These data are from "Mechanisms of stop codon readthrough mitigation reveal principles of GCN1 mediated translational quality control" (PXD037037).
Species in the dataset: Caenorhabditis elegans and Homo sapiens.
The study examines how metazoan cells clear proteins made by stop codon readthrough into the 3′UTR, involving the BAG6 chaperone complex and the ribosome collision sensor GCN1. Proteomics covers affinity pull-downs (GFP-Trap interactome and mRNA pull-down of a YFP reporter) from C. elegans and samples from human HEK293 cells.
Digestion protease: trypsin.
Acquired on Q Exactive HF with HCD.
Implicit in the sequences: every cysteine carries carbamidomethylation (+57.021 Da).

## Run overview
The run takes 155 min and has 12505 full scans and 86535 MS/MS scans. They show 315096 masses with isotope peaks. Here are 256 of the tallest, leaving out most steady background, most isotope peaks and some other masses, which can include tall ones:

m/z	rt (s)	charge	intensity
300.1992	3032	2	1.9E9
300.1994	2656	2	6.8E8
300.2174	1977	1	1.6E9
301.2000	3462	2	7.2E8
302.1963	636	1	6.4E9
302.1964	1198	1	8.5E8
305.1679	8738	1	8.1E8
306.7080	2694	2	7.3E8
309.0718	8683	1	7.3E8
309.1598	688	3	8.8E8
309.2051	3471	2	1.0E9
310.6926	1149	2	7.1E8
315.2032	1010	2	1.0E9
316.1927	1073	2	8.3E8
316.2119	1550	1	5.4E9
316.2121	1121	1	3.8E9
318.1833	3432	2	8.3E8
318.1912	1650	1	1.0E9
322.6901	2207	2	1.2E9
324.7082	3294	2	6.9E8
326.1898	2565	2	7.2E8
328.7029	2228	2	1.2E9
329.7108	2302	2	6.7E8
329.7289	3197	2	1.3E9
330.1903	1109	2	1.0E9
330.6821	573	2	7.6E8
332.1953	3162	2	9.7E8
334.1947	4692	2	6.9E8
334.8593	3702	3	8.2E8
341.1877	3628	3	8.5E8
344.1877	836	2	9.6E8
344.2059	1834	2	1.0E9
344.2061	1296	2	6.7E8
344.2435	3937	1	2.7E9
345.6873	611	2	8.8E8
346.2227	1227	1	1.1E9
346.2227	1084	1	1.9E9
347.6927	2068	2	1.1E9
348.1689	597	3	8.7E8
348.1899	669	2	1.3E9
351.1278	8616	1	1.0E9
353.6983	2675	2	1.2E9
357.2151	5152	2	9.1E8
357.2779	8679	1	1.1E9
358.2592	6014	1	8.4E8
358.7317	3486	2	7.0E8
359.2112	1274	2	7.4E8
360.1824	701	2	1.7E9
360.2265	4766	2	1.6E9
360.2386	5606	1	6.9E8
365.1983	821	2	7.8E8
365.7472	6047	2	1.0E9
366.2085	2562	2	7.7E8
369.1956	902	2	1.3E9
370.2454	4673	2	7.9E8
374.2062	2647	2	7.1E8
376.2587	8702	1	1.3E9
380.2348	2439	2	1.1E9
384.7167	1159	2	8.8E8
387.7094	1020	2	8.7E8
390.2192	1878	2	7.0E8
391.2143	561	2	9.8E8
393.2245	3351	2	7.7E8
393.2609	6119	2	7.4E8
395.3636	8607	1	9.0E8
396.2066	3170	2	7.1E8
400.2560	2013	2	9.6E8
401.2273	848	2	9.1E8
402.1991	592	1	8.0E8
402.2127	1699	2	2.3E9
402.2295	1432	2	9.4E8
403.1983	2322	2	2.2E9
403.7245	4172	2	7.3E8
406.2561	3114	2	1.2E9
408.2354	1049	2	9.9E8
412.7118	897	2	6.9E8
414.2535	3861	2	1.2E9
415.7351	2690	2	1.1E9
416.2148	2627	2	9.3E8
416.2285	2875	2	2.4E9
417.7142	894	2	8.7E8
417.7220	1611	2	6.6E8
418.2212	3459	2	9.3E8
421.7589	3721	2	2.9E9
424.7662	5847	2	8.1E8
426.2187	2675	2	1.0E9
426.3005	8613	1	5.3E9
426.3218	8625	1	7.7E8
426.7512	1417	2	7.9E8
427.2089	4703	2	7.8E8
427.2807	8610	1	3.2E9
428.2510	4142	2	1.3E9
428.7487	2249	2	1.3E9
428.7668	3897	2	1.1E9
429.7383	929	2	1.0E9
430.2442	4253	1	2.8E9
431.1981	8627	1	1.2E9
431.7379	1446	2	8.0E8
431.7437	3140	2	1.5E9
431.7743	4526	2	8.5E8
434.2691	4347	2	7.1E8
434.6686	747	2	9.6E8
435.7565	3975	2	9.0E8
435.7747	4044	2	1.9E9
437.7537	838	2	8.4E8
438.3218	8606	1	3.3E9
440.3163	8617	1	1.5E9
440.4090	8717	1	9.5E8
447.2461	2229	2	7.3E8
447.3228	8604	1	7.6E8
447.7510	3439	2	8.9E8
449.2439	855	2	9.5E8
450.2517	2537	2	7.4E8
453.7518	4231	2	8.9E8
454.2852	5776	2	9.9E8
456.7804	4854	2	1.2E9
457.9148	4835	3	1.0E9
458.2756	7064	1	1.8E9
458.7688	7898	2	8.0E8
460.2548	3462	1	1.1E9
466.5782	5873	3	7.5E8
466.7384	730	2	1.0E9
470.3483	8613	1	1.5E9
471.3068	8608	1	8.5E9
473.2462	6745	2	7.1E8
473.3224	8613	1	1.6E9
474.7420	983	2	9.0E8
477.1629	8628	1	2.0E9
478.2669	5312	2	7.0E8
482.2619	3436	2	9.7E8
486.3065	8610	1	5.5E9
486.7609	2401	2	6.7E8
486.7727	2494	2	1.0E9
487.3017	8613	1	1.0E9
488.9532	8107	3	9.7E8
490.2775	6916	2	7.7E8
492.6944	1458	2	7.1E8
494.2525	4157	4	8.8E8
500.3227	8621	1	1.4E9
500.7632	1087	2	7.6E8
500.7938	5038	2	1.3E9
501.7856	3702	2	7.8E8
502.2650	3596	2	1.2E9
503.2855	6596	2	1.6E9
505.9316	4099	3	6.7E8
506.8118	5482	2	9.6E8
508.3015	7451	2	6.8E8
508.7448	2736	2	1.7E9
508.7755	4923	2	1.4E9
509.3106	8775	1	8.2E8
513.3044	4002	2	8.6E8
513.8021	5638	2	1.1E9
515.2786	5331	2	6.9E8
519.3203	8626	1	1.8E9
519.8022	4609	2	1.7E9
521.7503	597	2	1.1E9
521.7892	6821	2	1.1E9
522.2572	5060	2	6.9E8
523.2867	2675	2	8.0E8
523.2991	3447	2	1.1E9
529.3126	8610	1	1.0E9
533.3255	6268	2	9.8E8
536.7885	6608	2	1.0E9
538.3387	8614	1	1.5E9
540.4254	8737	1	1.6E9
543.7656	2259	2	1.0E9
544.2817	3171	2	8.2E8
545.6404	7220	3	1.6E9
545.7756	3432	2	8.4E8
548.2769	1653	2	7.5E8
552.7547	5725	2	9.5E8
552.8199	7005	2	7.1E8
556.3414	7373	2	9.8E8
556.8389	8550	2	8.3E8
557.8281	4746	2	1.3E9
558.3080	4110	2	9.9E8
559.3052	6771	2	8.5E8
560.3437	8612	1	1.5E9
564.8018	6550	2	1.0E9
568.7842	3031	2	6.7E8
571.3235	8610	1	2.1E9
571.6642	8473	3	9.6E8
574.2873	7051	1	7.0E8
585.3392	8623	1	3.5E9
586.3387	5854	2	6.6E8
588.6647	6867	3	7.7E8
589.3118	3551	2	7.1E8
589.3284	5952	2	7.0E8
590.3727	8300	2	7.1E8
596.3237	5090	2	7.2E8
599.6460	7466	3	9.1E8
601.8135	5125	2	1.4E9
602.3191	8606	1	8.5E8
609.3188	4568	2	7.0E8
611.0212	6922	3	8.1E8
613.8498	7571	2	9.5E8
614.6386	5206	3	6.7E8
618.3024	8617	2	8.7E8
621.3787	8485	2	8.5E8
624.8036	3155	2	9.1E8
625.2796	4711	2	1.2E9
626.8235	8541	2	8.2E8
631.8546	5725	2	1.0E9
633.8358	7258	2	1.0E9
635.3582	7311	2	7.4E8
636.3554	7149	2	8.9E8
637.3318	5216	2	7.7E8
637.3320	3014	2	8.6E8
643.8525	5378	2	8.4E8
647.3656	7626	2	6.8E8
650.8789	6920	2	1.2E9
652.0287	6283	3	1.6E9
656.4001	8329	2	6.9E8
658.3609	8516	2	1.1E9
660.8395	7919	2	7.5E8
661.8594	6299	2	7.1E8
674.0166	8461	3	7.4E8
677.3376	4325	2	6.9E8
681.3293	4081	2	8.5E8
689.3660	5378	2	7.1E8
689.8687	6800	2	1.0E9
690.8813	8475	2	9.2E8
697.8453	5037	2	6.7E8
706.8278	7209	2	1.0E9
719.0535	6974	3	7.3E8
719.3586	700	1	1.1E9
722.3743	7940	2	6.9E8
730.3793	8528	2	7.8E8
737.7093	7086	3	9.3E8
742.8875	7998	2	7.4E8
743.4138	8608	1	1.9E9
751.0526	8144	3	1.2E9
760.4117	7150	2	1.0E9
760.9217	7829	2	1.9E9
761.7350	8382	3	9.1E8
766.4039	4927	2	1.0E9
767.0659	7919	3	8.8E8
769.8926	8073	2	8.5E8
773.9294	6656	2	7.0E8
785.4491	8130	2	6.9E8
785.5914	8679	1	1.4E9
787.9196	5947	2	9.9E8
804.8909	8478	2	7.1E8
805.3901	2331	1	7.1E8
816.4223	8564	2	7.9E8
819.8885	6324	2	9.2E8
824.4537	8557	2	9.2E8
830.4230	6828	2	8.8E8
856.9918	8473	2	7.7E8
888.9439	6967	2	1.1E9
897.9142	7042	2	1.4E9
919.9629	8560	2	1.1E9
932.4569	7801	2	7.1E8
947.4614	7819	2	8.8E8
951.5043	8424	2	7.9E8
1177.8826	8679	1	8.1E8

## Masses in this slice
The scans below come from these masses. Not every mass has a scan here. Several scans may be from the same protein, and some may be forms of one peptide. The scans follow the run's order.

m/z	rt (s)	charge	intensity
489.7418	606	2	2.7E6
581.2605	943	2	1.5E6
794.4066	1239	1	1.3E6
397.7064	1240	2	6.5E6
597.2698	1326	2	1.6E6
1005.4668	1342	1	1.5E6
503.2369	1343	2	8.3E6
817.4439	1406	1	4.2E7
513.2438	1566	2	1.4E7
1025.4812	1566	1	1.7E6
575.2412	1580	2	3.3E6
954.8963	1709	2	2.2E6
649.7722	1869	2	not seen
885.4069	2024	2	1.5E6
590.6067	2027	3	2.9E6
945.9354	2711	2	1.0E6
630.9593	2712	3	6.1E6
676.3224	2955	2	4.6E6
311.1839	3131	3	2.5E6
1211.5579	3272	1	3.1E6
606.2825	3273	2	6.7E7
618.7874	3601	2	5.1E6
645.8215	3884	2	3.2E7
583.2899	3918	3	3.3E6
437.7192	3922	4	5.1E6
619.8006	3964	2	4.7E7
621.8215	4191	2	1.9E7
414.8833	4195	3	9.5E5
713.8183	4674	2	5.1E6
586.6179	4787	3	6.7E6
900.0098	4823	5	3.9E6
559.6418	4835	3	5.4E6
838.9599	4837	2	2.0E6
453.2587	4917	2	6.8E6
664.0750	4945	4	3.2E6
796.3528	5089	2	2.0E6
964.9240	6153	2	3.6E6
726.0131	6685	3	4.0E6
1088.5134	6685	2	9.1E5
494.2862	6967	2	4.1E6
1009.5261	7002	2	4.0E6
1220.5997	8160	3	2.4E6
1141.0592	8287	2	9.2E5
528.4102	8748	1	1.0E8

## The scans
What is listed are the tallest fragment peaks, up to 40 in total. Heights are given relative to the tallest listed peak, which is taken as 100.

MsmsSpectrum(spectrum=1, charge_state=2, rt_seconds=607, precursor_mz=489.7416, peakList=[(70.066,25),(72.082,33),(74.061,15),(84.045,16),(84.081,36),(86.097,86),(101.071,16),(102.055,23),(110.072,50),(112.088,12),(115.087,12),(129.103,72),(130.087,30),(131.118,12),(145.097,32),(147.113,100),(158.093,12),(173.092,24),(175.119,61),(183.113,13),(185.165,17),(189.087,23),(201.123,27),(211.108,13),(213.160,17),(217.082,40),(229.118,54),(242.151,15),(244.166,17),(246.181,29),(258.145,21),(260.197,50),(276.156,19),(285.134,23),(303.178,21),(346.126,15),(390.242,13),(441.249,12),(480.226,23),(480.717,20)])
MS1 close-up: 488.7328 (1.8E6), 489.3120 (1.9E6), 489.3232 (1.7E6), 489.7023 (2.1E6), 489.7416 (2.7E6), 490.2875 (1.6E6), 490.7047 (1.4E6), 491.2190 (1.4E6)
Ranking:
1. IQTAEDSSK	50%
2. KEEGGTTEK	5%
3. none of these	45%
From: Venom allergen-like protein (Q19348), if the peptide is right
Fragment assignments under the best match:
74.061 imm(T)
84.045 imm(E-H2O)
84.081 imm(K-NH3)
86.097 imm(L/I)
101.071 imm(Q)
102.055 imm(E)
129.103 y1-H2O
130.087 y1-NH3
147.113 y1
242.151 b2

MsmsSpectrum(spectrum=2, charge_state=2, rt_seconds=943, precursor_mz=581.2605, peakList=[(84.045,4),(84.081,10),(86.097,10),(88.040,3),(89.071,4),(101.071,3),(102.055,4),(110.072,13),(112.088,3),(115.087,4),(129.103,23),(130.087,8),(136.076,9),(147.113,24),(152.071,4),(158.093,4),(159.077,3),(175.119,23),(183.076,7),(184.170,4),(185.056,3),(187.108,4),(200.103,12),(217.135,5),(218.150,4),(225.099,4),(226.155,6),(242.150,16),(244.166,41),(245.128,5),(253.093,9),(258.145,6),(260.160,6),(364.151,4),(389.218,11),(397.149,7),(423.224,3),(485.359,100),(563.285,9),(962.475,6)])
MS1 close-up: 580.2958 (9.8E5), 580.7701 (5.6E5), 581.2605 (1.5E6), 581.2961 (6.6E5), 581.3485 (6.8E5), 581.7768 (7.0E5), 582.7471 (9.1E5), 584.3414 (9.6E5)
Ranking: no reliable match

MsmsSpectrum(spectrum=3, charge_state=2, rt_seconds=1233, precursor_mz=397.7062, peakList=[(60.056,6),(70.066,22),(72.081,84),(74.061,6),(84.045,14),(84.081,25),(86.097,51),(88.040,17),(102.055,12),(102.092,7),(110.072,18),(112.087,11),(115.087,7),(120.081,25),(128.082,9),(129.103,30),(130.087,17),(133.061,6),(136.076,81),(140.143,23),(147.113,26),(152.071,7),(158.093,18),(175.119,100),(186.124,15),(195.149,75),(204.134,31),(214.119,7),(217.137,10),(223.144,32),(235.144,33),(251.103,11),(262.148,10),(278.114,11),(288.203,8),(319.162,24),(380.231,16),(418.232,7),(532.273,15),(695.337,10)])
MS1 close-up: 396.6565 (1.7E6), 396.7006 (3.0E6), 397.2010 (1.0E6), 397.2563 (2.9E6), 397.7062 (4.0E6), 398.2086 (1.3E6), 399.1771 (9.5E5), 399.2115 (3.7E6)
Ranking:
1. VYNVDGK	99%
From: Neuferricin homolog (tag-131, Q9XXA7)
Fragment assignments:
72.081 imm(V)
84.081 imm(K-NH3)
88.040 imm(D)
129.103 y1-H2O
130.087 y1-NH3
136.076 imm(Y)
147.113 y1
186.124 y2-H2O
204.134 y2
235.144 a2
319.162 y3
418.232 y4
532.273 y5
695.337 y6

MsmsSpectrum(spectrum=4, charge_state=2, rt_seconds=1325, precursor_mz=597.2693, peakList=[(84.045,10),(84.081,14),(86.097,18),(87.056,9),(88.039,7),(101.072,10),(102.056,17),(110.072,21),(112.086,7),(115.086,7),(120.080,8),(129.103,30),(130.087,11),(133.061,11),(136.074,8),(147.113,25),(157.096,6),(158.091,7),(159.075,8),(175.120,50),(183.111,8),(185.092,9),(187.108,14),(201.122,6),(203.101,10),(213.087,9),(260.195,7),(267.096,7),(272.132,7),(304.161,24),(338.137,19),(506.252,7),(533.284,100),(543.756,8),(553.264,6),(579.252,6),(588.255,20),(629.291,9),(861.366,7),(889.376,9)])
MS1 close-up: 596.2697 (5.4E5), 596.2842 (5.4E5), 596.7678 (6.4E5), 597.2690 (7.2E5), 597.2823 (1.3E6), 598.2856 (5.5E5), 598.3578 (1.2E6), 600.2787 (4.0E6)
Ranking:
1. RDVEEMEER via the M+1 peak	98%
From: tRNA endonuclease vms-1 (vms-1, P34511)
Fragment assignments:
84.045 imm(E-H2O)
88.039 imm(D)
102.056 imm(E)
112.086 imm(R-NH3)
158.091 y1-NH3
175.120 y1
272.132 b2
304.161 y2
588.255 precursor-NH3++
629.291 b5
889.376 b7

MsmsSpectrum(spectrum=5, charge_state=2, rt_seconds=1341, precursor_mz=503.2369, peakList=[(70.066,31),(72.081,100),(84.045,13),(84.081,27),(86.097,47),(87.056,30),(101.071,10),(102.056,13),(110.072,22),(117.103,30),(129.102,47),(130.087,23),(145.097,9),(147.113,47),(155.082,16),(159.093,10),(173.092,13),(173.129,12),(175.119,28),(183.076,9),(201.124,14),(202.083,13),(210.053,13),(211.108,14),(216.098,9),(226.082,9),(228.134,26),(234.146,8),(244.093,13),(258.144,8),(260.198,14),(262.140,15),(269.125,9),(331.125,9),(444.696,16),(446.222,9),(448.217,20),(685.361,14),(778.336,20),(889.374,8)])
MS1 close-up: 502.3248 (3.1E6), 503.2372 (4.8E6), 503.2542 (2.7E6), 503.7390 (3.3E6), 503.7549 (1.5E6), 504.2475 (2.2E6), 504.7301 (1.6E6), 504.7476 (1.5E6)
Ranking:
1. VQNSEWDK	95%
From: Transmembrane matrix receptor MUP-4 (mup-4, Q21281)
Fragment assignments:
72.081 imm(V)
84.045 imm(E-H2O)
84.081 imm(K-NH3)
87.056 imm(N)
101.071 imm(Q)
102.056 imm(E)
129.102 y1-H2O
130.087 y1-NH3
147.113 y1
159.093 imm(W)
211.108 b2-NH3
228.134 b2
262.140 y2
331.125 internal NSE
444.696 y7-H2O++
448.217 y3
778.336 y6
889.374 y7-NH3

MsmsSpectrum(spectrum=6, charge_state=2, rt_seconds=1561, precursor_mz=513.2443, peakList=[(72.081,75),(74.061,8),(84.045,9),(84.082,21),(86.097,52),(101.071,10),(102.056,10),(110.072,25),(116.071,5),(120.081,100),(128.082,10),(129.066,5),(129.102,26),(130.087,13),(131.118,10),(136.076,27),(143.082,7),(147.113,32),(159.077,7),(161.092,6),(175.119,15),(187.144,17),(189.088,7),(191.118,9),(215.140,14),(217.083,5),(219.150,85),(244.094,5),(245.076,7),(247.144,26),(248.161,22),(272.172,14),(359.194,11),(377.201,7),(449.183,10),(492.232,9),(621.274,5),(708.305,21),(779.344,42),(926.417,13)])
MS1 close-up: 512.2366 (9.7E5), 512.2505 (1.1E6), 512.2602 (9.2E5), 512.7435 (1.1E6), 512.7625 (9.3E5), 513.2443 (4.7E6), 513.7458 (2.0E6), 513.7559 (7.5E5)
Ranking:
1. VFASEDETK	99%
From: WD_REPEATS_REGION domain-containing protein (CELE_F46C5.9, G5EFD7)
Fragment assignments:
72.081 imm(V)
74.061 imm(T)
84.045 imm(E-H2O)
84.082 imm(K-NH3)
102.056 imm(E)
120.081 imm(F)
129.102 y1-H2O
130.087 y1-NH3
147.113 y1
159.077 internal AS
189.088 internal SE-CO
217.083 internal SE
219.150 a2
245.076 internal ED
247.144 b2
248.161 y2
359.194 y3-H2O
377.201 y3
492.232 y4
621.274 y5
708.305 y6
779.344 y7
926.417 y8

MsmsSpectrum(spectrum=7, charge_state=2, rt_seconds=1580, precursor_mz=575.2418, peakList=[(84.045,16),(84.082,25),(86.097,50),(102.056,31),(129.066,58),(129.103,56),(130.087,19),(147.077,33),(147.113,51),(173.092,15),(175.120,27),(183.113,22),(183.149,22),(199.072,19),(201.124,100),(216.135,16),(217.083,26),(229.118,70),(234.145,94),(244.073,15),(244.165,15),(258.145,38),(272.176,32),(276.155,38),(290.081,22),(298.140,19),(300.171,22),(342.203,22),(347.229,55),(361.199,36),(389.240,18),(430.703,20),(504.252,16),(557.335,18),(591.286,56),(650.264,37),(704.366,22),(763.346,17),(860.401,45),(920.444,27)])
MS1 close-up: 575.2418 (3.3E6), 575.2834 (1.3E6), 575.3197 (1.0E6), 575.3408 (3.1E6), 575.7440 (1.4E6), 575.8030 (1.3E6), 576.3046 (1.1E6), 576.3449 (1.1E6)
Ranking:
1. ECPLGDDESK	99%
From: Yolk receptor RME-2 (Q9U4E4)
Fragment assignments:
84.045 imm(E-H2O)
84.082 imm(K-NH3)
86.097 imm(L/I)
102.056 a1
129.103 y1-H2O
130.087 y1-NH3
147.113 y1
216.135 y2-H2O
234.145 y2
290.081 b2
430.703 y8++
650.264 y6
763.346 y7
860.401 y8

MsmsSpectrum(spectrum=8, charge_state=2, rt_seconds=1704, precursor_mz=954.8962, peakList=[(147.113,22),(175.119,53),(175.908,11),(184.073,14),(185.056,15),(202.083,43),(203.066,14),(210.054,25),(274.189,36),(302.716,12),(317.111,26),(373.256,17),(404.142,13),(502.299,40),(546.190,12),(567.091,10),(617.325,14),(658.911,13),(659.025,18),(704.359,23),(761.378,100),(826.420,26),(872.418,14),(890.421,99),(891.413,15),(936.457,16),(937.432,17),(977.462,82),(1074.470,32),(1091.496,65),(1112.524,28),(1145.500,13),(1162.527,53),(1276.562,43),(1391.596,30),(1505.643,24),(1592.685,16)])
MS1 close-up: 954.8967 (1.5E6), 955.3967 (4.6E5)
Ranking:
1. NSDSNDNANSEGSDEVVR	99%
From: Mammalian cell Death Associated Protein related (dap-1, Q22850)
Fragment assignments:
175.119 y1
184.073 b2-H2O
185.056 b2-NH3
202.083 b2
203.066 internal SD
274.189 y2
317.111 b3
373.256 y3
404.142 b4
502.299 y4
617.325 y5
704.359 y6
761.378 y7
872.418 y8-H2O
890.421 y8
977.462 y9
1074.470 y10-NH3
1091.496 y10
1145.500 y11-NH3
1162.527 y11
1276.562 y12
1391.596 y13
1505.643 y14
1592.685 y15

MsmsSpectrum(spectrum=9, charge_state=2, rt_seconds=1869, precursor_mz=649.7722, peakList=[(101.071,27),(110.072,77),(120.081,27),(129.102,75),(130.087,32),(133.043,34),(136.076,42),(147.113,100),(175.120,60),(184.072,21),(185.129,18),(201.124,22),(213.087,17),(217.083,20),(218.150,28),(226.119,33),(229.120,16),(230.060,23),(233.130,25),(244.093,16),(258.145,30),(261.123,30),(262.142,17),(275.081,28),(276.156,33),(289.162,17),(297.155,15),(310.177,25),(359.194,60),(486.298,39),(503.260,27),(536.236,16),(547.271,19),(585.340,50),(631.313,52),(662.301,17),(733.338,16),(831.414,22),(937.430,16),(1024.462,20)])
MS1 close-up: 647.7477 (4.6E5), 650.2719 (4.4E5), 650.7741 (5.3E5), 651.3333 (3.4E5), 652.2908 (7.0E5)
Ranking:
1. CNSGFADTSPDK	99%
From: Transmembrane matrix receptor MUP-4 (mup-4, Q21281)
Fragment assignments:
120.081 imm(F)
129.102 y1-H2O
130.087 y1-NH3
133.043 a1
147.113 y1
262.142 y2
275.081 b2
359.194 y3
547.271 y5
662.301 y6
733.338 y7
937.430 y9
1024.462 y10

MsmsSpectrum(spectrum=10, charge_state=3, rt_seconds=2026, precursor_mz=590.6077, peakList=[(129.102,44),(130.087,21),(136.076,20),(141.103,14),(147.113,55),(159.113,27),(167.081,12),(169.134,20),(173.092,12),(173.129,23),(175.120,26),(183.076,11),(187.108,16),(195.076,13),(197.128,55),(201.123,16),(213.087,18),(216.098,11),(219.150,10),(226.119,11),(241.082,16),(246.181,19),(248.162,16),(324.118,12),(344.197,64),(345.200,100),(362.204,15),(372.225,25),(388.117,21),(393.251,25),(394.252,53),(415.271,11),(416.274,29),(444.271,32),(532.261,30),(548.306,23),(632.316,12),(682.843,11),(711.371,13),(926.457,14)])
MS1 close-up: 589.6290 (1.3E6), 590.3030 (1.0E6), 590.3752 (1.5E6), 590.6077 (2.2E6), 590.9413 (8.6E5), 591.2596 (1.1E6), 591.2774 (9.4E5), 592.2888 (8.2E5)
Ranking:
1. EEM(ox)TTVHNTYSVNTK	99%
From: Guanyl-specific ribonuclease pgl-1 (pgl-1, Q9TZQ3)
Fragment assignments:
129.102 y1-H2O
130.087 y1-NH3
136.076 imm(Y)
147.113 y1
173.092 y3-NH3++
241.082 b2-H2O
248.162 y2
344.197 y3-H2O
362.204 y3
388.117 b3-H2O
532.261 y9++
548.306 y5
632.316 y11++
682.843 y12++
711.371 y6
926.457 y8

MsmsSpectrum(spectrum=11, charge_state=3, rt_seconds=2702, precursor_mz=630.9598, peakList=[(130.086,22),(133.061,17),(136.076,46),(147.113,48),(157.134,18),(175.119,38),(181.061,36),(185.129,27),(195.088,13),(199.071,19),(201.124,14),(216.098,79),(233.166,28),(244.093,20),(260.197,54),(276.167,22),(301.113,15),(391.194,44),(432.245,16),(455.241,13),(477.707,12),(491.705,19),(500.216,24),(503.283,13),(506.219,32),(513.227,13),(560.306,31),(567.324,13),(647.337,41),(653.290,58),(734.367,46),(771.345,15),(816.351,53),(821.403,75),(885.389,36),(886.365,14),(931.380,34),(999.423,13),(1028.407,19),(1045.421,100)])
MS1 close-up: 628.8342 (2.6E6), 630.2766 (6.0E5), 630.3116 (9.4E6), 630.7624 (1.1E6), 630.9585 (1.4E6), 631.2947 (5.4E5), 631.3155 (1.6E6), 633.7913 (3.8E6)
Ranking:
1. LFGHSGGDNNASSSGAGDIK	99%
From: Translational repressor ifet-1 (ifet-1, Q20898)
Fragment assignments:
130.086 y1-NH3
147.113 y1
195.088 internal GH
216.098 internal SGA
233.166 a2
244.093 internal AGD
260.197 y2
301.113 internal GAGD
432.245 y4
455.241 b4
491.705 b10-NH3++
500.216 b10++
503.283 y5
560.306 y6
647.337 y7
734.367 y8
771.345 b8
821.403 y9
885.389 b9
999.423 b10

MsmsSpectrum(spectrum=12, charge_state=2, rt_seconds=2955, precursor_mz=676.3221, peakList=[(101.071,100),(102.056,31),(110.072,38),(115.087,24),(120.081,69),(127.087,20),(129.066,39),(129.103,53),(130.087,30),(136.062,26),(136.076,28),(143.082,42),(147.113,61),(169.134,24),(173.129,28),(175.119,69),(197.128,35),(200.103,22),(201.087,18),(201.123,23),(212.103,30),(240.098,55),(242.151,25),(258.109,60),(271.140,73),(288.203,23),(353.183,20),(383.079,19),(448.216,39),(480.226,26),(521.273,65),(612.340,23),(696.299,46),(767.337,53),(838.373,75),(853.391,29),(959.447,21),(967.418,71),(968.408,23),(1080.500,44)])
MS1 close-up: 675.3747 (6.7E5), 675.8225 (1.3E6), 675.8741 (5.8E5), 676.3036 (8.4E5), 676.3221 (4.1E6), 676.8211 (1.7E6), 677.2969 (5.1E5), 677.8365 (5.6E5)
Ranking:
1. EQIQSMNPNYK	90%
From: Glycogen synthase kinase-3 (gsk-3, Q9U2Q9)
Fragment assignments:
101.071 imm(Q)
102.056 a1
129.103 y1-H2O
130.087 y1-NH3
136.076 imm(Y)
147.113 y1
240.098 b2-H2O
258.109 b2
353.183 b3-H2O
521.273 y4
853.391 y7

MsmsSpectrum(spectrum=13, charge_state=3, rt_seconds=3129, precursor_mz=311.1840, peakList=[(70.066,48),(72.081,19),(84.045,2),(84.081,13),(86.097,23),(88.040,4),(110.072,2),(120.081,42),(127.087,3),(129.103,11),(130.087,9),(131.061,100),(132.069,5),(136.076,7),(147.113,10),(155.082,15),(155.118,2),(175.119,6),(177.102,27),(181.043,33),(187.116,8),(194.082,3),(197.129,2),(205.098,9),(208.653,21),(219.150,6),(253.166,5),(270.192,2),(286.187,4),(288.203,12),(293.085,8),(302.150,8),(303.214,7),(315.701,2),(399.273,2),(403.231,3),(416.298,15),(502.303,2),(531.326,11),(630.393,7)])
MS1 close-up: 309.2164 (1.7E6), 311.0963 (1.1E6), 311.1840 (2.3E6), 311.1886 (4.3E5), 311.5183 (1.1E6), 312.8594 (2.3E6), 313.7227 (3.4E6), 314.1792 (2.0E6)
Ranking:
1. PGFVDLRK	99%
From: Transmembrane matrix receptor MUP-4 (mup-4, Q21281)
Fragment assignments:
70.066 imm(P)
72.081 imm(V)
84.081 imm(K-NH3)
86.097 imm(L/I)
88.040 imm(D)
120.081 imm(F)
127.087 a2
129.103 y1-H2O
130.087 y1-NH3
147.113 y1
155.082 b2
177.102 internal GF-CO
205.098 internal GF
208.653 y3++
270.192 internal LR
286.187 y2-NH3
302.150 b3
303.214 y2
315.701 y5++
399.273 y3-NH3
416.298 y3
531.326 y4
630.393 y5

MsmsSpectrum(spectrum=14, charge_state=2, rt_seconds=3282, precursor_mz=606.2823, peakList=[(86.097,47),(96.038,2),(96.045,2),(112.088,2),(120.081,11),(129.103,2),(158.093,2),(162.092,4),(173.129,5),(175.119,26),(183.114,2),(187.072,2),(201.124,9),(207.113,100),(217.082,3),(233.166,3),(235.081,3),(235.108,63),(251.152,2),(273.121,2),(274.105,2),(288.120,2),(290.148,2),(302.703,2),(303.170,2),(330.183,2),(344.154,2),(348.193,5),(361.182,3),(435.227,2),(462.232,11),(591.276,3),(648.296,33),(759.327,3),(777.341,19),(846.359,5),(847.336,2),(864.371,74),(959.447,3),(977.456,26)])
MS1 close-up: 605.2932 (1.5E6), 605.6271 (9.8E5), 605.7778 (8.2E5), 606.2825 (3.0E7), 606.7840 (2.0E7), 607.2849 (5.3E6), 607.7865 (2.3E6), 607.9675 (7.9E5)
Ranking:
1. SFISEGETADR	99%
From: Transthyretin-like family protein (ttr-18, Q17473)
Fragment assignments:
86.097 imm(L/I)
112.088 imm(R-NH3)
120.081 imm(F)
158.093 y1-NH3
173.129 internal IS-CO
175.119 y1
183.114 internal IS-H2O
187.072 internal EG
201.124 internal IS
207.113 a2
217.082 internal SE
235.108 b2
273.121 y2-NH3
274.105 internal SEG
288.120 internal GET
290.148 y2
330.183 b3-H2O
344.154 y3-NH3
348.193 b3
361.182 y3
435.227 b4
462.232 y4
591.276 y5
648.296 y6
759.327 y7-H2O
777.341 y7
846.359 y8-H2O
847.336 y8-NH3
864.371 y8
959.447 y9-H2O
977.456 y9

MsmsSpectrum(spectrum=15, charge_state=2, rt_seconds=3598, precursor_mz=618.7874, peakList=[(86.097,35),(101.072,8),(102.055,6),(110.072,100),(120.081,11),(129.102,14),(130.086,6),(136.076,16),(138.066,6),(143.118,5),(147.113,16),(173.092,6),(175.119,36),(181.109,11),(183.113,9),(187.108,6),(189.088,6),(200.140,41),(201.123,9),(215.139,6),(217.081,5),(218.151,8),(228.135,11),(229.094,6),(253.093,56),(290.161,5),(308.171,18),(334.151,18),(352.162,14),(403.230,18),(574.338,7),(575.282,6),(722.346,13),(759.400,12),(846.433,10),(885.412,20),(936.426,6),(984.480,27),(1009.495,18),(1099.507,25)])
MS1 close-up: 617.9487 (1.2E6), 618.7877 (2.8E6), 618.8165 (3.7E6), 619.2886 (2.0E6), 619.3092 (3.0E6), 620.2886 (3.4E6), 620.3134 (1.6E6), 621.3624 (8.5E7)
Ranking:
1. HDVYFGDVER	99%
From: Yolk receptor RME-2 (Q9U4E4)
Fragment assignments:
102.055 imm(E)
110.072 imm(H)
120.081 imm(F)
136.076 imm(Y)
175.119 y1
253.093 b2
334.151 b3-H2O
352.162 b3
403.230 y3
575.282 y5
722.346 y6
885.412 y7
984.480 y8
1099.507 y9

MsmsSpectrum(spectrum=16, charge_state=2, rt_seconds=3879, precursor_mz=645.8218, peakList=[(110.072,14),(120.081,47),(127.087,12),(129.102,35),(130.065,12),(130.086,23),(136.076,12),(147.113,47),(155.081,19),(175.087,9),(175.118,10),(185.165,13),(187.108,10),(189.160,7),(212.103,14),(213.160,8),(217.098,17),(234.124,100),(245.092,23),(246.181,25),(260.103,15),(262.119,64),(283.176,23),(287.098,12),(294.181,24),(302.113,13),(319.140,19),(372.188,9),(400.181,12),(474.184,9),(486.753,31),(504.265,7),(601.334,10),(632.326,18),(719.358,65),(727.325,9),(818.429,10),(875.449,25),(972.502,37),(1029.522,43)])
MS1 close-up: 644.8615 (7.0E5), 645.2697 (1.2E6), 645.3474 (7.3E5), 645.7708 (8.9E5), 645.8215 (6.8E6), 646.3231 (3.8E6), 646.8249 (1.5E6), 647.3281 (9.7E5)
Ranking:
1. NFGPGVSGAEEVK	99%
From: Neuferricin homolog (tag-131, Q9XXA7)
Fragment assignments:
120.081 imm(F)
127.087 internal GP-CO
129.102 y1-H2O
130.086 y1-NH3
147.113 y1
155.081 internal GP
187.108 internal VS
212.103 internal GPG
234.124 a2
245.092 b2-NH3
246.181 y2
262.119 b2
302.113 b3-NH3
319.140 b3
486.753 y10++
504.265 y4
632.326 y6
719.358 y7
818.429 y8
875.449 y9
972.502 y10
1029.522 y11

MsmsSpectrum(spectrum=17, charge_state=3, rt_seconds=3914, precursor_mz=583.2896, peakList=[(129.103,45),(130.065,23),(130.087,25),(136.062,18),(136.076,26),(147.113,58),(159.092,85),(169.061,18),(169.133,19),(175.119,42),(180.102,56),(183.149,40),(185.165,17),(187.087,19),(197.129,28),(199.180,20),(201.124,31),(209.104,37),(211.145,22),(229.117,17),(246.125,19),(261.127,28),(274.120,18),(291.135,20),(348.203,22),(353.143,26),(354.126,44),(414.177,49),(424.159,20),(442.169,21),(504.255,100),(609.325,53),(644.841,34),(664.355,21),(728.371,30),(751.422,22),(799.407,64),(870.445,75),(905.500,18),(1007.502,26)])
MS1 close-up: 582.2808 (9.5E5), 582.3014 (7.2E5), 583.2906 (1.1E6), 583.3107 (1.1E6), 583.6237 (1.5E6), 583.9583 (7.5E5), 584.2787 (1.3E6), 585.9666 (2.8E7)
Ranking:
1. EGSWAPLHAATSEHVR	90%
From: WD_REPEATS_REGION domain-containing protein (CELE_F46C5.9, G5EFD7)
Fragment assignments:
159.092 imm(W)
169.061 b2-H2O
175.119 y1
183.149 internal PL-CO
209.104 internal HA
211.145 internal PL
246.125 internal SW-CO
274.120 internal SW
348.203 internal PLH
442.169 b4-H2O
504.255 y9++
609.325 y11++
644.841 y12++
728.371 y6
799.407 y7
870.445 y8
1007.502 y9

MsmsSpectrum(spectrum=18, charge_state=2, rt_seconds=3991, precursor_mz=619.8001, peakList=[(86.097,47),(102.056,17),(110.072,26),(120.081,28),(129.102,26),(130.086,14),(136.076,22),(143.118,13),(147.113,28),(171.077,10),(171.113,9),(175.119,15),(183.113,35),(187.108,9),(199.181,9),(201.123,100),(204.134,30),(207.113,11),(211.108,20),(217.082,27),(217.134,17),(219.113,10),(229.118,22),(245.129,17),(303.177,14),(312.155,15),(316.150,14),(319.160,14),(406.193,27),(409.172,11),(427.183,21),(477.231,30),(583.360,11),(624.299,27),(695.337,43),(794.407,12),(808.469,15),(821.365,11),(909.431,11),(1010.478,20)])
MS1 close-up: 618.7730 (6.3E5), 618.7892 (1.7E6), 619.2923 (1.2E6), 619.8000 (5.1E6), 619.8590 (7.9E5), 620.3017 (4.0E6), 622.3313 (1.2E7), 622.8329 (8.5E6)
Ranking:
1. EVTDVAFASDGK	99%
From: WD_REPEATS_REGION domain-containing protein (CELE_F46C5.9, G5EFD7)
Fragment assignments:
102.056 a1
120.081 imm(F)
129.102 y1-H2O
130.086 y1-NH3
143.118 internal VA-CO
147.113 y1
171.113 internal VA
187.108 y2-NH3
201.123 a2
204.134 y2
211.108 b2-H2O
217.082 internal TD
219.113 internal AF
229.118 b2
312.155 b3-H2O
316.150 internal VTD
319.160 y3
406.193 y4
427.183 b4-H2O
477.231 y5
624.299 y6
695.337 y7
794.407 y8
909.431 y9
1010.478 y10

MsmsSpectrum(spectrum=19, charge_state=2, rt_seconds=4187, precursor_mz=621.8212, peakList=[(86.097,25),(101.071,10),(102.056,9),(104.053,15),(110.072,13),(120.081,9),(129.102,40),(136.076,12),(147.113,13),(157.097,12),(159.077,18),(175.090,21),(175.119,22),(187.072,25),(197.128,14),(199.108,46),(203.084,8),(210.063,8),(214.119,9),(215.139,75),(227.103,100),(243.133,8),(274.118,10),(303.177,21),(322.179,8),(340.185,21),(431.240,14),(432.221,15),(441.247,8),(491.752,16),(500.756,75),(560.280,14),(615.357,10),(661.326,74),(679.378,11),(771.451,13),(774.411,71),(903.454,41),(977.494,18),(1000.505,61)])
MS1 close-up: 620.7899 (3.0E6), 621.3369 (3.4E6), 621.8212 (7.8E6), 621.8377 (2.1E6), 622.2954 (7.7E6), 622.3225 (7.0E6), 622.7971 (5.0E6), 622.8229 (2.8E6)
Ranking:
1. ELPEITQEGAR	99%
From: WD_REPEATS_REGION domain-containing protein (CELE_F46C5.9, G5EFD7)
Fragment assignments:
86.097 imm(L/I)
101.071 imm(Q)
102.056 a1
159.077 internal EG-CO
175.119 y1
187.072 internal EG
199.108 internal PE-CO
215.139 a2
227.103 internal PE
243.133 b2
303.177 y3
322.179 b3-H2O
340.185 b3
432.221 y4
491.752 y9-H2O++
500.756 y9++
560.280 y5
661.326 y6
774.411 y7
903.454 y8
1000.505 y9
Probable second peptide in the scan: GVGEQGVALHFK [z=2] - y1 147.113, b2 157.097, b3 214.119, y3 431.240, y5 615.357, y7 771.451

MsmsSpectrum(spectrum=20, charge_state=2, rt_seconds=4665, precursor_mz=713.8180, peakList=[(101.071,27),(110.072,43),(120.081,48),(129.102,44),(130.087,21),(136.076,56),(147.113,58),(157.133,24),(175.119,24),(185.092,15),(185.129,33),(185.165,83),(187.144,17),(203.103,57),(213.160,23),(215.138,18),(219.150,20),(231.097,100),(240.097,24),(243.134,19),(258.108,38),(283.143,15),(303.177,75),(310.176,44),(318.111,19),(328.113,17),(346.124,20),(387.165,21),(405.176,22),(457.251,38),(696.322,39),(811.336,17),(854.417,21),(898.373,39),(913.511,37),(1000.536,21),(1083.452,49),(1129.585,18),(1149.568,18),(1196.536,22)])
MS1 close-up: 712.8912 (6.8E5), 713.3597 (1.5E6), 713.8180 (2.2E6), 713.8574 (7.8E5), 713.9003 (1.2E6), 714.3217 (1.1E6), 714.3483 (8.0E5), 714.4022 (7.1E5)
Ranking:
1. TELGQSDMFDQR	99%
From: Eukaryotic peptide chain release factor subunit 1 (erfa-1, O16520)
Fragment assignments:
101.071 imm(Q)
120.081 imm(F)
175.119 y1
203.103 a2
231.097 b2
303.177 y2
811.336 y6
898.373 y7
1083.452 y9
1196.536 y10

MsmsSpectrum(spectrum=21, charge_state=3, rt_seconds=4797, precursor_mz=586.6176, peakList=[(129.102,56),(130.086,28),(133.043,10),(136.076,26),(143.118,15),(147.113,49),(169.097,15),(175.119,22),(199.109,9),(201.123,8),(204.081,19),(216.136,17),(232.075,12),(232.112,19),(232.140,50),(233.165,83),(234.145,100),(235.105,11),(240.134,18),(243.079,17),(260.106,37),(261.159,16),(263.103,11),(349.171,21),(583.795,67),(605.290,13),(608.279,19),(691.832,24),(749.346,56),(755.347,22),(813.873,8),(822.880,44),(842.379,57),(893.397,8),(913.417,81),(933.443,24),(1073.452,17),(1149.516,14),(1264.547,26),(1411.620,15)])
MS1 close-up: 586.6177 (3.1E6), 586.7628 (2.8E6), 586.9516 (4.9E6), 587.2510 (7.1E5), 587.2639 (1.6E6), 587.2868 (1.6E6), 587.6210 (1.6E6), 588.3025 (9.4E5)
Ranking:
1. IFDTDIRYEAGQDSK	99%
From: WD_REPEATS_REGION domain-containing protein (CELE_F46C5.9, G5EFD7)
Fragment assignments:
129.102 y1-H2O
130.086 y1-NH3
136.076 imm(Y)
147.113 y1
216.136 y2-H2O
233.165 a2
234.145 y2
261.159 b2
263.103 internal FD
349.171 y3
583.795 y10++
605.290 y6
691.832 y12++
749.346 y13++
813.873 y14-H2O++
822.880 y14++

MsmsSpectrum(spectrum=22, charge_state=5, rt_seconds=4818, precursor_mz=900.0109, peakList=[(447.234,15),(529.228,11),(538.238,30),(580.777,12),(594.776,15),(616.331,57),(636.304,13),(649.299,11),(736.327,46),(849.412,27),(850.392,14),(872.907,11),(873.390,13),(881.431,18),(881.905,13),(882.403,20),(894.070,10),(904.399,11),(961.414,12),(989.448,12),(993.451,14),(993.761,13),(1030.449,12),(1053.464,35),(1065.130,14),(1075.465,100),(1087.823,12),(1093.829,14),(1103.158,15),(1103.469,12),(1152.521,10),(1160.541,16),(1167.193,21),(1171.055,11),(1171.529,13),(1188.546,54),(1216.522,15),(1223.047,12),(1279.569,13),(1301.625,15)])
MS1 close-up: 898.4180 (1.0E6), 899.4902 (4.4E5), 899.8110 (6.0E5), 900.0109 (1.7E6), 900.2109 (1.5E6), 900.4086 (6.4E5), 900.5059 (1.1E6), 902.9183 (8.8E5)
Ranking:
1. TTTVRDDDGNIISQSQTISHGNPHETDTEQYGM(ox)ISSDHYK via the M+2 peak	90%
From: Transmembrane matrix receptor MUP-4 (mup-4, Q21281)
Fragment assignments:
447.234 y3
529.228 b10-H2O++
538.238 b10++
594.776 b11++
649.299 y5
736.327 y6
849.412 y7
904.399 b8
961.414 b9
1053.464 y9
1065.130 y28+++
1075.465 b10
1171.055 b22++
1171.529 b11-NH3
1188.546 b11
1216.522 y10
1301.625 b12

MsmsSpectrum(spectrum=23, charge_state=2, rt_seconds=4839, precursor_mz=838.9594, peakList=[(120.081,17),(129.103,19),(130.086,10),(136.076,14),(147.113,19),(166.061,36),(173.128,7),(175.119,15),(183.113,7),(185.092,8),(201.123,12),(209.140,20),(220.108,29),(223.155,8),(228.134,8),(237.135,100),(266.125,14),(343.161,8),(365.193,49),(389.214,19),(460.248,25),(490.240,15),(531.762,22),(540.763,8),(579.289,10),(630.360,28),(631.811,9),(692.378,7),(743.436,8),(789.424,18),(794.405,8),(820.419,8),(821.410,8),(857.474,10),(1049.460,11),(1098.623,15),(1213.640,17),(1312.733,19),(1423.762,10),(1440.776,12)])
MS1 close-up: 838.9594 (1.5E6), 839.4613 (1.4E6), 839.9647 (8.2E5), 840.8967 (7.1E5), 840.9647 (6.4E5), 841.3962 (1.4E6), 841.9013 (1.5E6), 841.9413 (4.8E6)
Ranking:
1. VHQVDIQNIGIAGNAK	99%
From: WD_REPEATS_REGION domain-containing protein (CELE_F46C5.9, G5EFD7)
Fragment assignments:
129.103 y1-H2O
130.086 y1-NH3
147.113 y1
201.123 y2-NH3
209.140 a2
228.134 internal QV
237.135 b2
266.125 internal HQ
343.161 internal QVD
365.193 b3
389.214 y4
460.248 y5
579.289 b5
630.360 y7
692.378 b6
743.436 y8
789.424 y15++
820.419 b7
857.474 y9
1098.623 y11
1213.640 y12
1312.733 y13
1423.762 y14-NH3
1440.776 y14

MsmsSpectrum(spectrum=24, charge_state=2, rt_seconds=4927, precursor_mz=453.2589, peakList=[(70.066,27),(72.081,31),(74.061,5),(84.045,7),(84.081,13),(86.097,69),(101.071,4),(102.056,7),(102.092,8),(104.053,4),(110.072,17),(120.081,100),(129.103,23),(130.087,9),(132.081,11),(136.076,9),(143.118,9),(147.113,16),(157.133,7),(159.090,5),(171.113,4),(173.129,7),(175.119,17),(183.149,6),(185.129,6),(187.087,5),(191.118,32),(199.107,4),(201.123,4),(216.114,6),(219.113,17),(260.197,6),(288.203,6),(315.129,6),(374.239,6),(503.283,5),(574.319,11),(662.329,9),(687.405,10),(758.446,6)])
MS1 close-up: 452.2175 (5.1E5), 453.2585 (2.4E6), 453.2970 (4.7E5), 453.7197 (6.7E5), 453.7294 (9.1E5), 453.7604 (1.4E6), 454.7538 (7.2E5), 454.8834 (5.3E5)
Ranking:
1. FALAENLK	99%
From: Serine or cysteine protease inhibitor (srp-1, G5EE40)
Fragment assignments:
84.045 imm(E-H2O)
84.081 imm(K-NH3)
86.097 imm(L/I)
102.056 imm(E)
120.081 imm(F)
129.103 y1-H2O
130.087 y1-NH3
147.113 y1
157.133 internal AL-CO
185.129 internal AL
191.118 a2
219.113 b2
260.197 y2
315.129 internal AEN
374.239 y3
503.283 y4
574.319 y5
687.405 y6
758.446 y7

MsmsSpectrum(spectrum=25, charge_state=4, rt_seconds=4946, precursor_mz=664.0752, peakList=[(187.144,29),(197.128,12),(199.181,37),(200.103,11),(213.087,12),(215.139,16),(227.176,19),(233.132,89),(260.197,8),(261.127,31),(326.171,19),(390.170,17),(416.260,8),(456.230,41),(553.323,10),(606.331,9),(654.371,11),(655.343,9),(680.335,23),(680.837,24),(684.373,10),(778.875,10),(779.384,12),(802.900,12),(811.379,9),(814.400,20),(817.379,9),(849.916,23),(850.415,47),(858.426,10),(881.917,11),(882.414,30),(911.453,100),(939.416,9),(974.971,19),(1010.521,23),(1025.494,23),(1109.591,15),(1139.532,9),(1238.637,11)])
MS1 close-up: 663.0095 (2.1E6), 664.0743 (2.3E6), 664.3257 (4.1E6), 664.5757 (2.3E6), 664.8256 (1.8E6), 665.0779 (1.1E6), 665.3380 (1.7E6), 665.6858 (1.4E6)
Ranking:
1. M(ox)IETLTSEQAASHEVVPCTHQLR	99%
From: Calcium-transporting ATPase (pmr-1, G5EDU1)
Fragment assignments:
187.144 internal TL-CO
197.128 b2-CH4SO
200.103 internal QA
215.139 internal TL
233.132 a2
261.127 b2
326.171 b3-CH4SO
390.170 b3
416.260 y3
456.230 y7++
553.323 y4
654.371 y5
802.900 y14++
814.400 y6
858.426 y15-NH3++
911.453 y7
974.971 y17++
1010.521 y8
1025.494 y18++
1109.591 y9
1238.637 y10

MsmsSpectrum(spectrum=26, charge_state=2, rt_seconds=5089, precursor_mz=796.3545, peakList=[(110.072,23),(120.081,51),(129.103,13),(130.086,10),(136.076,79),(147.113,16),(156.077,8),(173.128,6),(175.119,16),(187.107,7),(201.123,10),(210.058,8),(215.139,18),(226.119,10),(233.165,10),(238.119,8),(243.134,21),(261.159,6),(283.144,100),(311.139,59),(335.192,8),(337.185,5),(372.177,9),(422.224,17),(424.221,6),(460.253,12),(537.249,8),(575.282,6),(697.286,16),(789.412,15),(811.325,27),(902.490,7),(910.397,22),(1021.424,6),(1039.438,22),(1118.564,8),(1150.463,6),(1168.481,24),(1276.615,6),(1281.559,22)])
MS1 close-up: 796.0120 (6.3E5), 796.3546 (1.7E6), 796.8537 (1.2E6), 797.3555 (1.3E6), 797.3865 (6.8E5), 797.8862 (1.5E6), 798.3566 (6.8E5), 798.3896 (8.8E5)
Ranking:
1. YFLEEVNCDSSTK	99%
From: tRNA endonuclease vms-1 (vms-1, P34511)
Fragment assignments:
120.081 imm(F)
129.103 y1-H2O
130.086 y1-NH3
136.076 imm(Y)
147.113 y1
215.139 internal LE-CO
233.165 internal FL-CO
243.134 internal LE
261.159 internal FL
283.144 a2
311.139 b2
335.192 y3
372.177 internal LEE
422.224 y4
424.221 b3
537.249 y5
697.286 y6
811.325 y7
910.397 y8
1021.424 y9-H2O
1039.438 y9
1150.463 y10-H2O
1168.481 y10
1281.559 y11

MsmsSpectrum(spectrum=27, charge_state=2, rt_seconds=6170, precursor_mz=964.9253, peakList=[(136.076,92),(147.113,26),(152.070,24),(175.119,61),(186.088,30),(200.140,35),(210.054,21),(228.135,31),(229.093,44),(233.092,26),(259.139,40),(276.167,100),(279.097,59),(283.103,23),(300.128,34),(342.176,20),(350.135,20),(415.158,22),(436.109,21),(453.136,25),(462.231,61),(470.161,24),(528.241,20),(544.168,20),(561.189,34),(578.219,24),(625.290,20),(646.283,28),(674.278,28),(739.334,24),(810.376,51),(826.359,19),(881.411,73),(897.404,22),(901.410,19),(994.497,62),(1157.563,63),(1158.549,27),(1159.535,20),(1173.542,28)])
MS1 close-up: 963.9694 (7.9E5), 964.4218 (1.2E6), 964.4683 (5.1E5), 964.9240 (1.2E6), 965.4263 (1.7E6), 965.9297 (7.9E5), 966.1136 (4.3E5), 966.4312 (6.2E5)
Ranking: unassigned

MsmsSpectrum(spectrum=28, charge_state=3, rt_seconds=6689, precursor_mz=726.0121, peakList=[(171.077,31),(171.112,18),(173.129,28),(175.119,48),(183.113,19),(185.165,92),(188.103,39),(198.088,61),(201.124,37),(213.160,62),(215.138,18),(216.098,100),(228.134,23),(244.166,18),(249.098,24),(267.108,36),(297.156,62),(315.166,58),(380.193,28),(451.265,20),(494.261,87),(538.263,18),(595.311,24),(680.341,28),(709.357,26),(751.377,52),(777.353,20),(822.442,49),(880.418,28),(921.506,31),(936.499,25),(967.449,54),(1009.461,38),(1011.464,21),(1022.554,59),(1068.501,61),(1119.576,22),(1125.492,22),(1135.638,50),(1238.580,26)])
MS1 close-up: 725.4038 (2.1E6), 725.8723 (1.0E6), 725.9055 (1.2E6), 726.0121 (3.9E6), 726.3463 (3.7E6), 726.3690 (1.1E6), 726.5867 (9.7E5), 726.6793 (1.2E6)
Ranking:
1. EHLASLNEDVTSEANDYLR	99%
From: tRNA endonuclease vms-1 (vms-1, P34511)
Fragment assignments:
175.119 y1
249.098 b2-H2O
267.108 b2
297.156 internal SLN-H2O
315.166 internal SLN
380.193 b3
451.265 y3
538.263 b5
680.341 y5
751.377 y6
880.418 y7
967.449 y8
1009.461 b9
1068.501 y9

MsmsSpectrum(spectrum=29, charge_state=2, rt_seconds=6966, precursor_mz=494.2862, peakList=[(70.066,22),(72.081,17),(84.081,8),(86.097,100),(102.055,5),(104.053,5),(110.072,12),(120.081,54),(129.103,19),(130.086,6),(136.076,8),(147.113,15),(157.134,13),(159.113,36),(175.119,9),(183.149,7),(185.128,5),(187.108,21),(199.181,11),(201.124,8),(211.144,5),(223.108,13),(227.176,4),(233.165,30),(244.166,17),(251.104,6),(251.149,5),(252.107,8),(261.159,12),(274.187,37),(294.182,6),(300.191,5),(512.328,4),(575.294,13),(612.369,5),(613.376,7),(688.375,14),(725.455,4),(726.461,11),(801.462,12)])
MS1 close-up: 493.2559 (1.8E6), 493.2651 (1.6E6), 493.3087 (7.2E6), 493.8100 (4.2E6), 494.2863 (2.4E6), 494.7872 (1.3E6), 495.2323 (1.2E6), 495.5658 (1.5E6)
Ranking:
1. SVILWDVR	99%
From: WD_REPEATS_REGION domain-containing protein (CELE_F46C5.9, G5EFD7)
Fragment assignments:
72.081 imm(V)
86.097 imm(L/I)
159.113 a2
175.119 y1
187.108 b2
199.181 internal IL-CO
227.176 internal IL
274.187 y2
300.191 b3
575.294 y4
688.375 y5
801.462 y6

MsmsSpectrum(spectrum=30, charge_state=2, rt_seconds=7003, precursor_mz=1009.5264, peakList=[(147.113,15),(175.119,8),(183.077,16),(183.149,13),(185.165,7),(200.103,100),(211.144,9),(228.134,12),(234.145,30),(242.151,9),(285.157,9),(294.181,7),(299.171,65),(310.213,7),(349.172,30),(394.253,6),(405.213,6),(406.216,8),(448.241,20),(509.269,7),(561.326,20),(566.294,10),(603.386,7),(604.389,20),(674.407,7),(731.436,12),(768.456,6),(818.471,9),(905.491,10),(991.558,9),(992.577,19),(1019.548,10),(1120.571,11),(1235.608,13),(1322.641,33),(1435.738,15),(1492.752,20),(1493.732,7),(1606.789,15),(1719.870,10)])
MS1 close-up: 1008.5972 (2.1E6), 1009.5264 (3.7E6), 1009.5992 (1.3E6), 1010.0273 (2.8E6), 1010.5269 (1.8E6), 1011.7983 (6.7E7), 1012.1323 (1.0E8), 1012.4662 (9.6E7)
Ranking:
1. AQVLNGLSDTNSSGLLVDSK	99%
From: Guanyl-specific ribonuclease pgl-1 (pgl-1, Q9TZQ3)
Fragment assignments:
147.113 y1
183.077 b2-NH3
200.103 b2
228.134 internal QV
234.145 y2
285.157 internal LNG
299.171 b3
349.172 y3
394.253 b4-H2O
448.241 y4
509.269 b5-NH3
561.326 y5
566.294 b6-NH3
674.407 y6
731.436 y7
818.471 y8
905.491 y9
1019.548 y10
1120.571 y11
1235.608 y12
1322.641 y13
1435.738 y14
1492.752 y15
1606.789 y16
1719.870 y17

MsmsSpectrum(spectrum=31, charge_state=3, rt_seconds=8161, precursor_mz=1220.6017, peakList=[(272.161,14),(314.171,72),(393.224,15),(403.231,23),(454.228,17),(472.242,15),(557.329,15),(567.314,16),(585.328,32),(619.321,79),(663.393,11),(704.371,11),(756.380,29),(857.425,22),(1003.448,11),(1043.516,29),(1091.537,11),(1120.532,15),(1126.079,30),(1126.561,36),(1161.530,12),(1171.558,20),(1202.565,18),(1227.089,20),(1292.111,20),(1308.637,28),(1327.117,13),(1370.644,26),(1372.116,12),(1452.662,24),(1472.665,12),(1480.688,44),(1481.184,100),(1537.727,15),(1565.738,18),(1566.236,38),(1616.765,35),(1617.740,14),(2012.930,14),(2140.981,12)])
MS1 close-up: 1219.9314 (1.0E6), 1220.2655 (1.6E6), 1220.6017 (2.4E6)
Ranking:
1. LAEITGIGYSAEGGVVQYQGEQVHQWTHPEFAR via the M+2 peak	99%
From: Calcium-transporting ATPase (pmr-1, G5EDU1)
Fragment assignments:
272.161 internal ITG
314.171 b3
393.224 y3
557.329 a6
567.314 b6-H2O
585.328 b6
619.321 y5
756.380 y6
857.425 y7
1120.532 y18++
1171.558 y9
1227.089 y21++
1327.117 y23++
1370.644 y24++
1480.688 y26++
1481.184 y26++ M+1
1565.738 y28++
1566.236 y28++ M+1
2012.930 y16
2140.981 y17

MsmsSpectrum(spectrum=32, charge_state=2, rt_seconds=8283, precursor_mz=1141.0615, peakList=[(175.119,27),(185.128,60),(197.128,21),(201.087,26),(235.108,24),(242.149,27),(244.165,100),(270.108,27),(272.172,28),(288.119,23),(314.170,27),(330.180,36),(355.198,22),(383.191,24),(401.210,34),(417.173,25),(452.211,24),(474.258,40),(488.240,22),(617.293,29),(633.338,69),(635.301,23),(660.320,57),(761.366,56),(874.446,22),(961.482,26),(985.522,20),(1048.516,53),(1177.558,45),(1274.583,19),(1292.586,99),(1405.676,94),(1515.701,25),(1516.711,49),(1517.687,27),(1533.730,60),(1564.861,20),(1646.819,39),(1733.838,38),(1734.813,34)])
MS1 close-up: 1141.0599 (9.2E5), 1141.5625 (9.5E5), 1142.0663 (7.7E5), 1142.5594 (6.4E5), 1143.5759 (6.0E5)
Ranking:
1. IAESFSLQIDESSLTGETEPK	99%
From: Calcium-transporting ATPase (pmr-1, G5EDU1)
Fragment assignments:
185.128 b2
201.087 internal AE
235.108 internal SF
242.149 internal LQ
244.165 y2
270.108 internal AES-H2O
288.119 internal AES
314.170 b3
355.198 y3-H2O
383.191 b4-H2O
474.258 y4
617.293 b6-H2O
635.301 b6
660.320 y6
761.366 y7
874.446 y8
961.482 y9
1048.516 y10
1177.558 y11
1274.583 y12-H2O
1292.586 y12
1405.676 y13
1515.701 y14-H2O
1516.711 y14-NH3
1533.730 y14
1646.819 y15
1733.838 y16

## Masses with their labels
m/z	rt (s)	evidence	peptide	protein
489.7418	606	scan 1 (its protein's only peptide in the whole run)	IQTAEDSSK (uncertain)	Venom allergen-like protein (Q19348), if the peptide is right (rests on one peptide)
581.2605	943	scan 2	not assigned	-
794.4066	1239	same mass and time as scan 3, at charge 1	VYNVDGK	tag-131
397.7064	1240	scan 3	VYNVDGK	tag-131
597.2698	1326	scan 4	RDVEEMEER via the M+1 peak	vms-1
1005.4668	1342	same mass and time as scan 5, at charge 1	VQNSEWDK	mup-4
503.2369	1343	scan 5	VQNSEWDK	mup-4
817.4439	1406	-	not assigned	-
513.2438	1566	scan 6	VFASEDETK	WD_REPEATS_REGION domain-containing protein (G5EFD7)
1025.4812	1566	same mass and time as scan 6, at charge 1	VFASEDETK	WD_REPEATS_REGION domain-containing protein (G5EFD7)
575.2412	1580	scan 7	ECPLGDDESK	Yolk receptor RME-2 (Q9U4E4)
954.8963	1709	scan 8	NSDSNDNANSEGSDEVVR	dap-1
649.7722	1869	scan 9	CNSGFADTSPDK	mup-4
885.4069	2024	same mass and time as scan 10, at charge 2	EEM(ox)TTVHNTYSVNTK	pgl-1
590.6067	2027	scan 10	EEM(ox)TTVHNTYSVNTK	pgl-1
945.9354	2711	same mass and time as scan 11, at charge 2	LFGHSGGDNNASSSGAGDIK	ifet-1
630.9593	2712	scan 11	LFGHSGGDNNASSSGAGDIK	ifet-1
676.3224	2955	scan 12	EQIQSMNPNYK	gsk-3
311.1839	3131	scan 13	PGFVDLRK	mup-4
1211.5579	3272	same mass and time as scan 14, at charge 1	SFISEGETADR	ttr-18
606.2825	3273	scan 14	SFISEGETADR	ttr-18
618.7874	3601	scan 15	HDVYFGDVER	Yolk receptor RME-2 (Q9U4E4)
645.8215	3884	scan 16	NFGPGVSGAEEVK	tag-131
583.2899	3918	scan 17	EGSWAPLHAATSEHVR	WD_REPEATS_REGION domain-containing protein (G5EFD7)
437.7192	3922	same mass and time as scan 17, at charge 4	EGSWAPLHAATSEHVR	WD_REPEATS_REGION domain-containing protein (G5EFD7)
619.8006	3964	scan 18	EVTDVAFASDGK	WD_REPEATS_REGION domain-containing protein (G5EFD7)
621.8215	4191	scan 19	ELPEITQEGAR	WD_REPEATS_REGION domain-containing protein (G5EFD7)
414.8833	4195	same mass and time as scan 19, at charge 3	ELPEITQEGAR	WD_REPEATS_REGION domain-containing protein (G5EFD7)
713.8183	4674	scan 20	TELGQSDMFDQR	erfa-1
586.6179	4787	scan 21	IFDTDIRYEAGQDSK	WD_REPEATS_REGION domain-containing protein (G5EFD7)
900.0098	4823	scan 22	TTTVRDDDGNIISQSQTISHGNPHETDTEQYGM(ox)ISSDHYK via the M+2 peak	mup-4
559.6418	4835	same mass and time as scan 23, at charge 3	VHQVDIQNIGIAGNAK	WD_REPEATS_REGION domain-containing protein (G5EFD7)
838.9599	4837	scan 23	VHQVDIQNIGIAGNAK	WD_REPEATS_REGION domain-containing protein (G5EFD7)
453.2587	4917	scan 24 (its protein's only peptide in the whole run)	FALAENLK	srp-1 (rests on one peptide)
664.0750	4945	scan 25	M(ox)IETLTSEQAASHEVVPCTHQLR	pmr-1
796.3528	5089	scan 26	YFLEEVNCDSSTK	vms-1
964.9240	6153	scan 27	not assigned	-
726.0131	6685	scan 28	EHLASLNEDVTSEANDYLR	vms-1
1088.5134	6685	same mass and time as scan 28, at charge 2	EHLASLNEDVTSEANDYLR	vms-1
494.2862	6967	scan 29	SVILWDVR	WD_REPEATS_REGION domain-containing protein (G5EFD7)
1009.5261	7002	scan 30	AQVLNGLSDTNSSGLLVDSK	pgl-1
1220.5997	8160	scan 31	LAEITGIGYSAEGGVVQYQGEQVHQWTHPEFAR via the M+2 peak	pmr-1
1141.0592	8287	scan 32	IAESFSLQIDESSLTGETEPK	pmr-1
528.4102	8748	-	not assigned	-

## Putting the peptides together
- Scans 3 and 16: 2 peptides of Neuferricin homolog (tag-131, Q9XXA7). These scans cover residues 126-132 and 284-296 of its 326 residues.
- Scans 4, 26 and 28: 3 peptides of tRNA endonuclease vms-1 (vms-1, P34511). These scans cover residues 412-430, 456-468 and 547-555 of its 618 residues.
- Scans 5, 9, 13 and 22: 4 peptides of Transmembrane matrix receptor MUP-4 (mup-4, Q21281). These scans cover residues 100-111, 1391-1398, 1746-1753 and 1968-2007 of its 2104 residues.
- Scans 6, 17, 18, 19, 21, 23 and 29: 7 peptides of WD_REPEATS_REGION domain-containing protein (CELE_F46C5.9, G5EFD7). These scans cover residues 93-104, 114-121, 190-205, 309-323, 327-342, 362-370 and 422-432 of its 451 residues.
- Scans 7 and 15: 2 peptides of Yolk receptor RME-2 (Q9U4E4). These scans cover residues 290-299 and 572-581 of its 925 residues.
- Scans 10 and 30: 2 peptides of Guanyl-specific ribonuclease pgl-1 (pgl-1, Q9TZQ3). These scans cover residues 476-510 of its 730 residues.
- Scans 25, 31 and 32: 3 peptides of Calcium-transporting ATPase (pmr-1, G5EDU1). These scans cover residues 78-100, 236-256 and 435-467 of its 978 residues.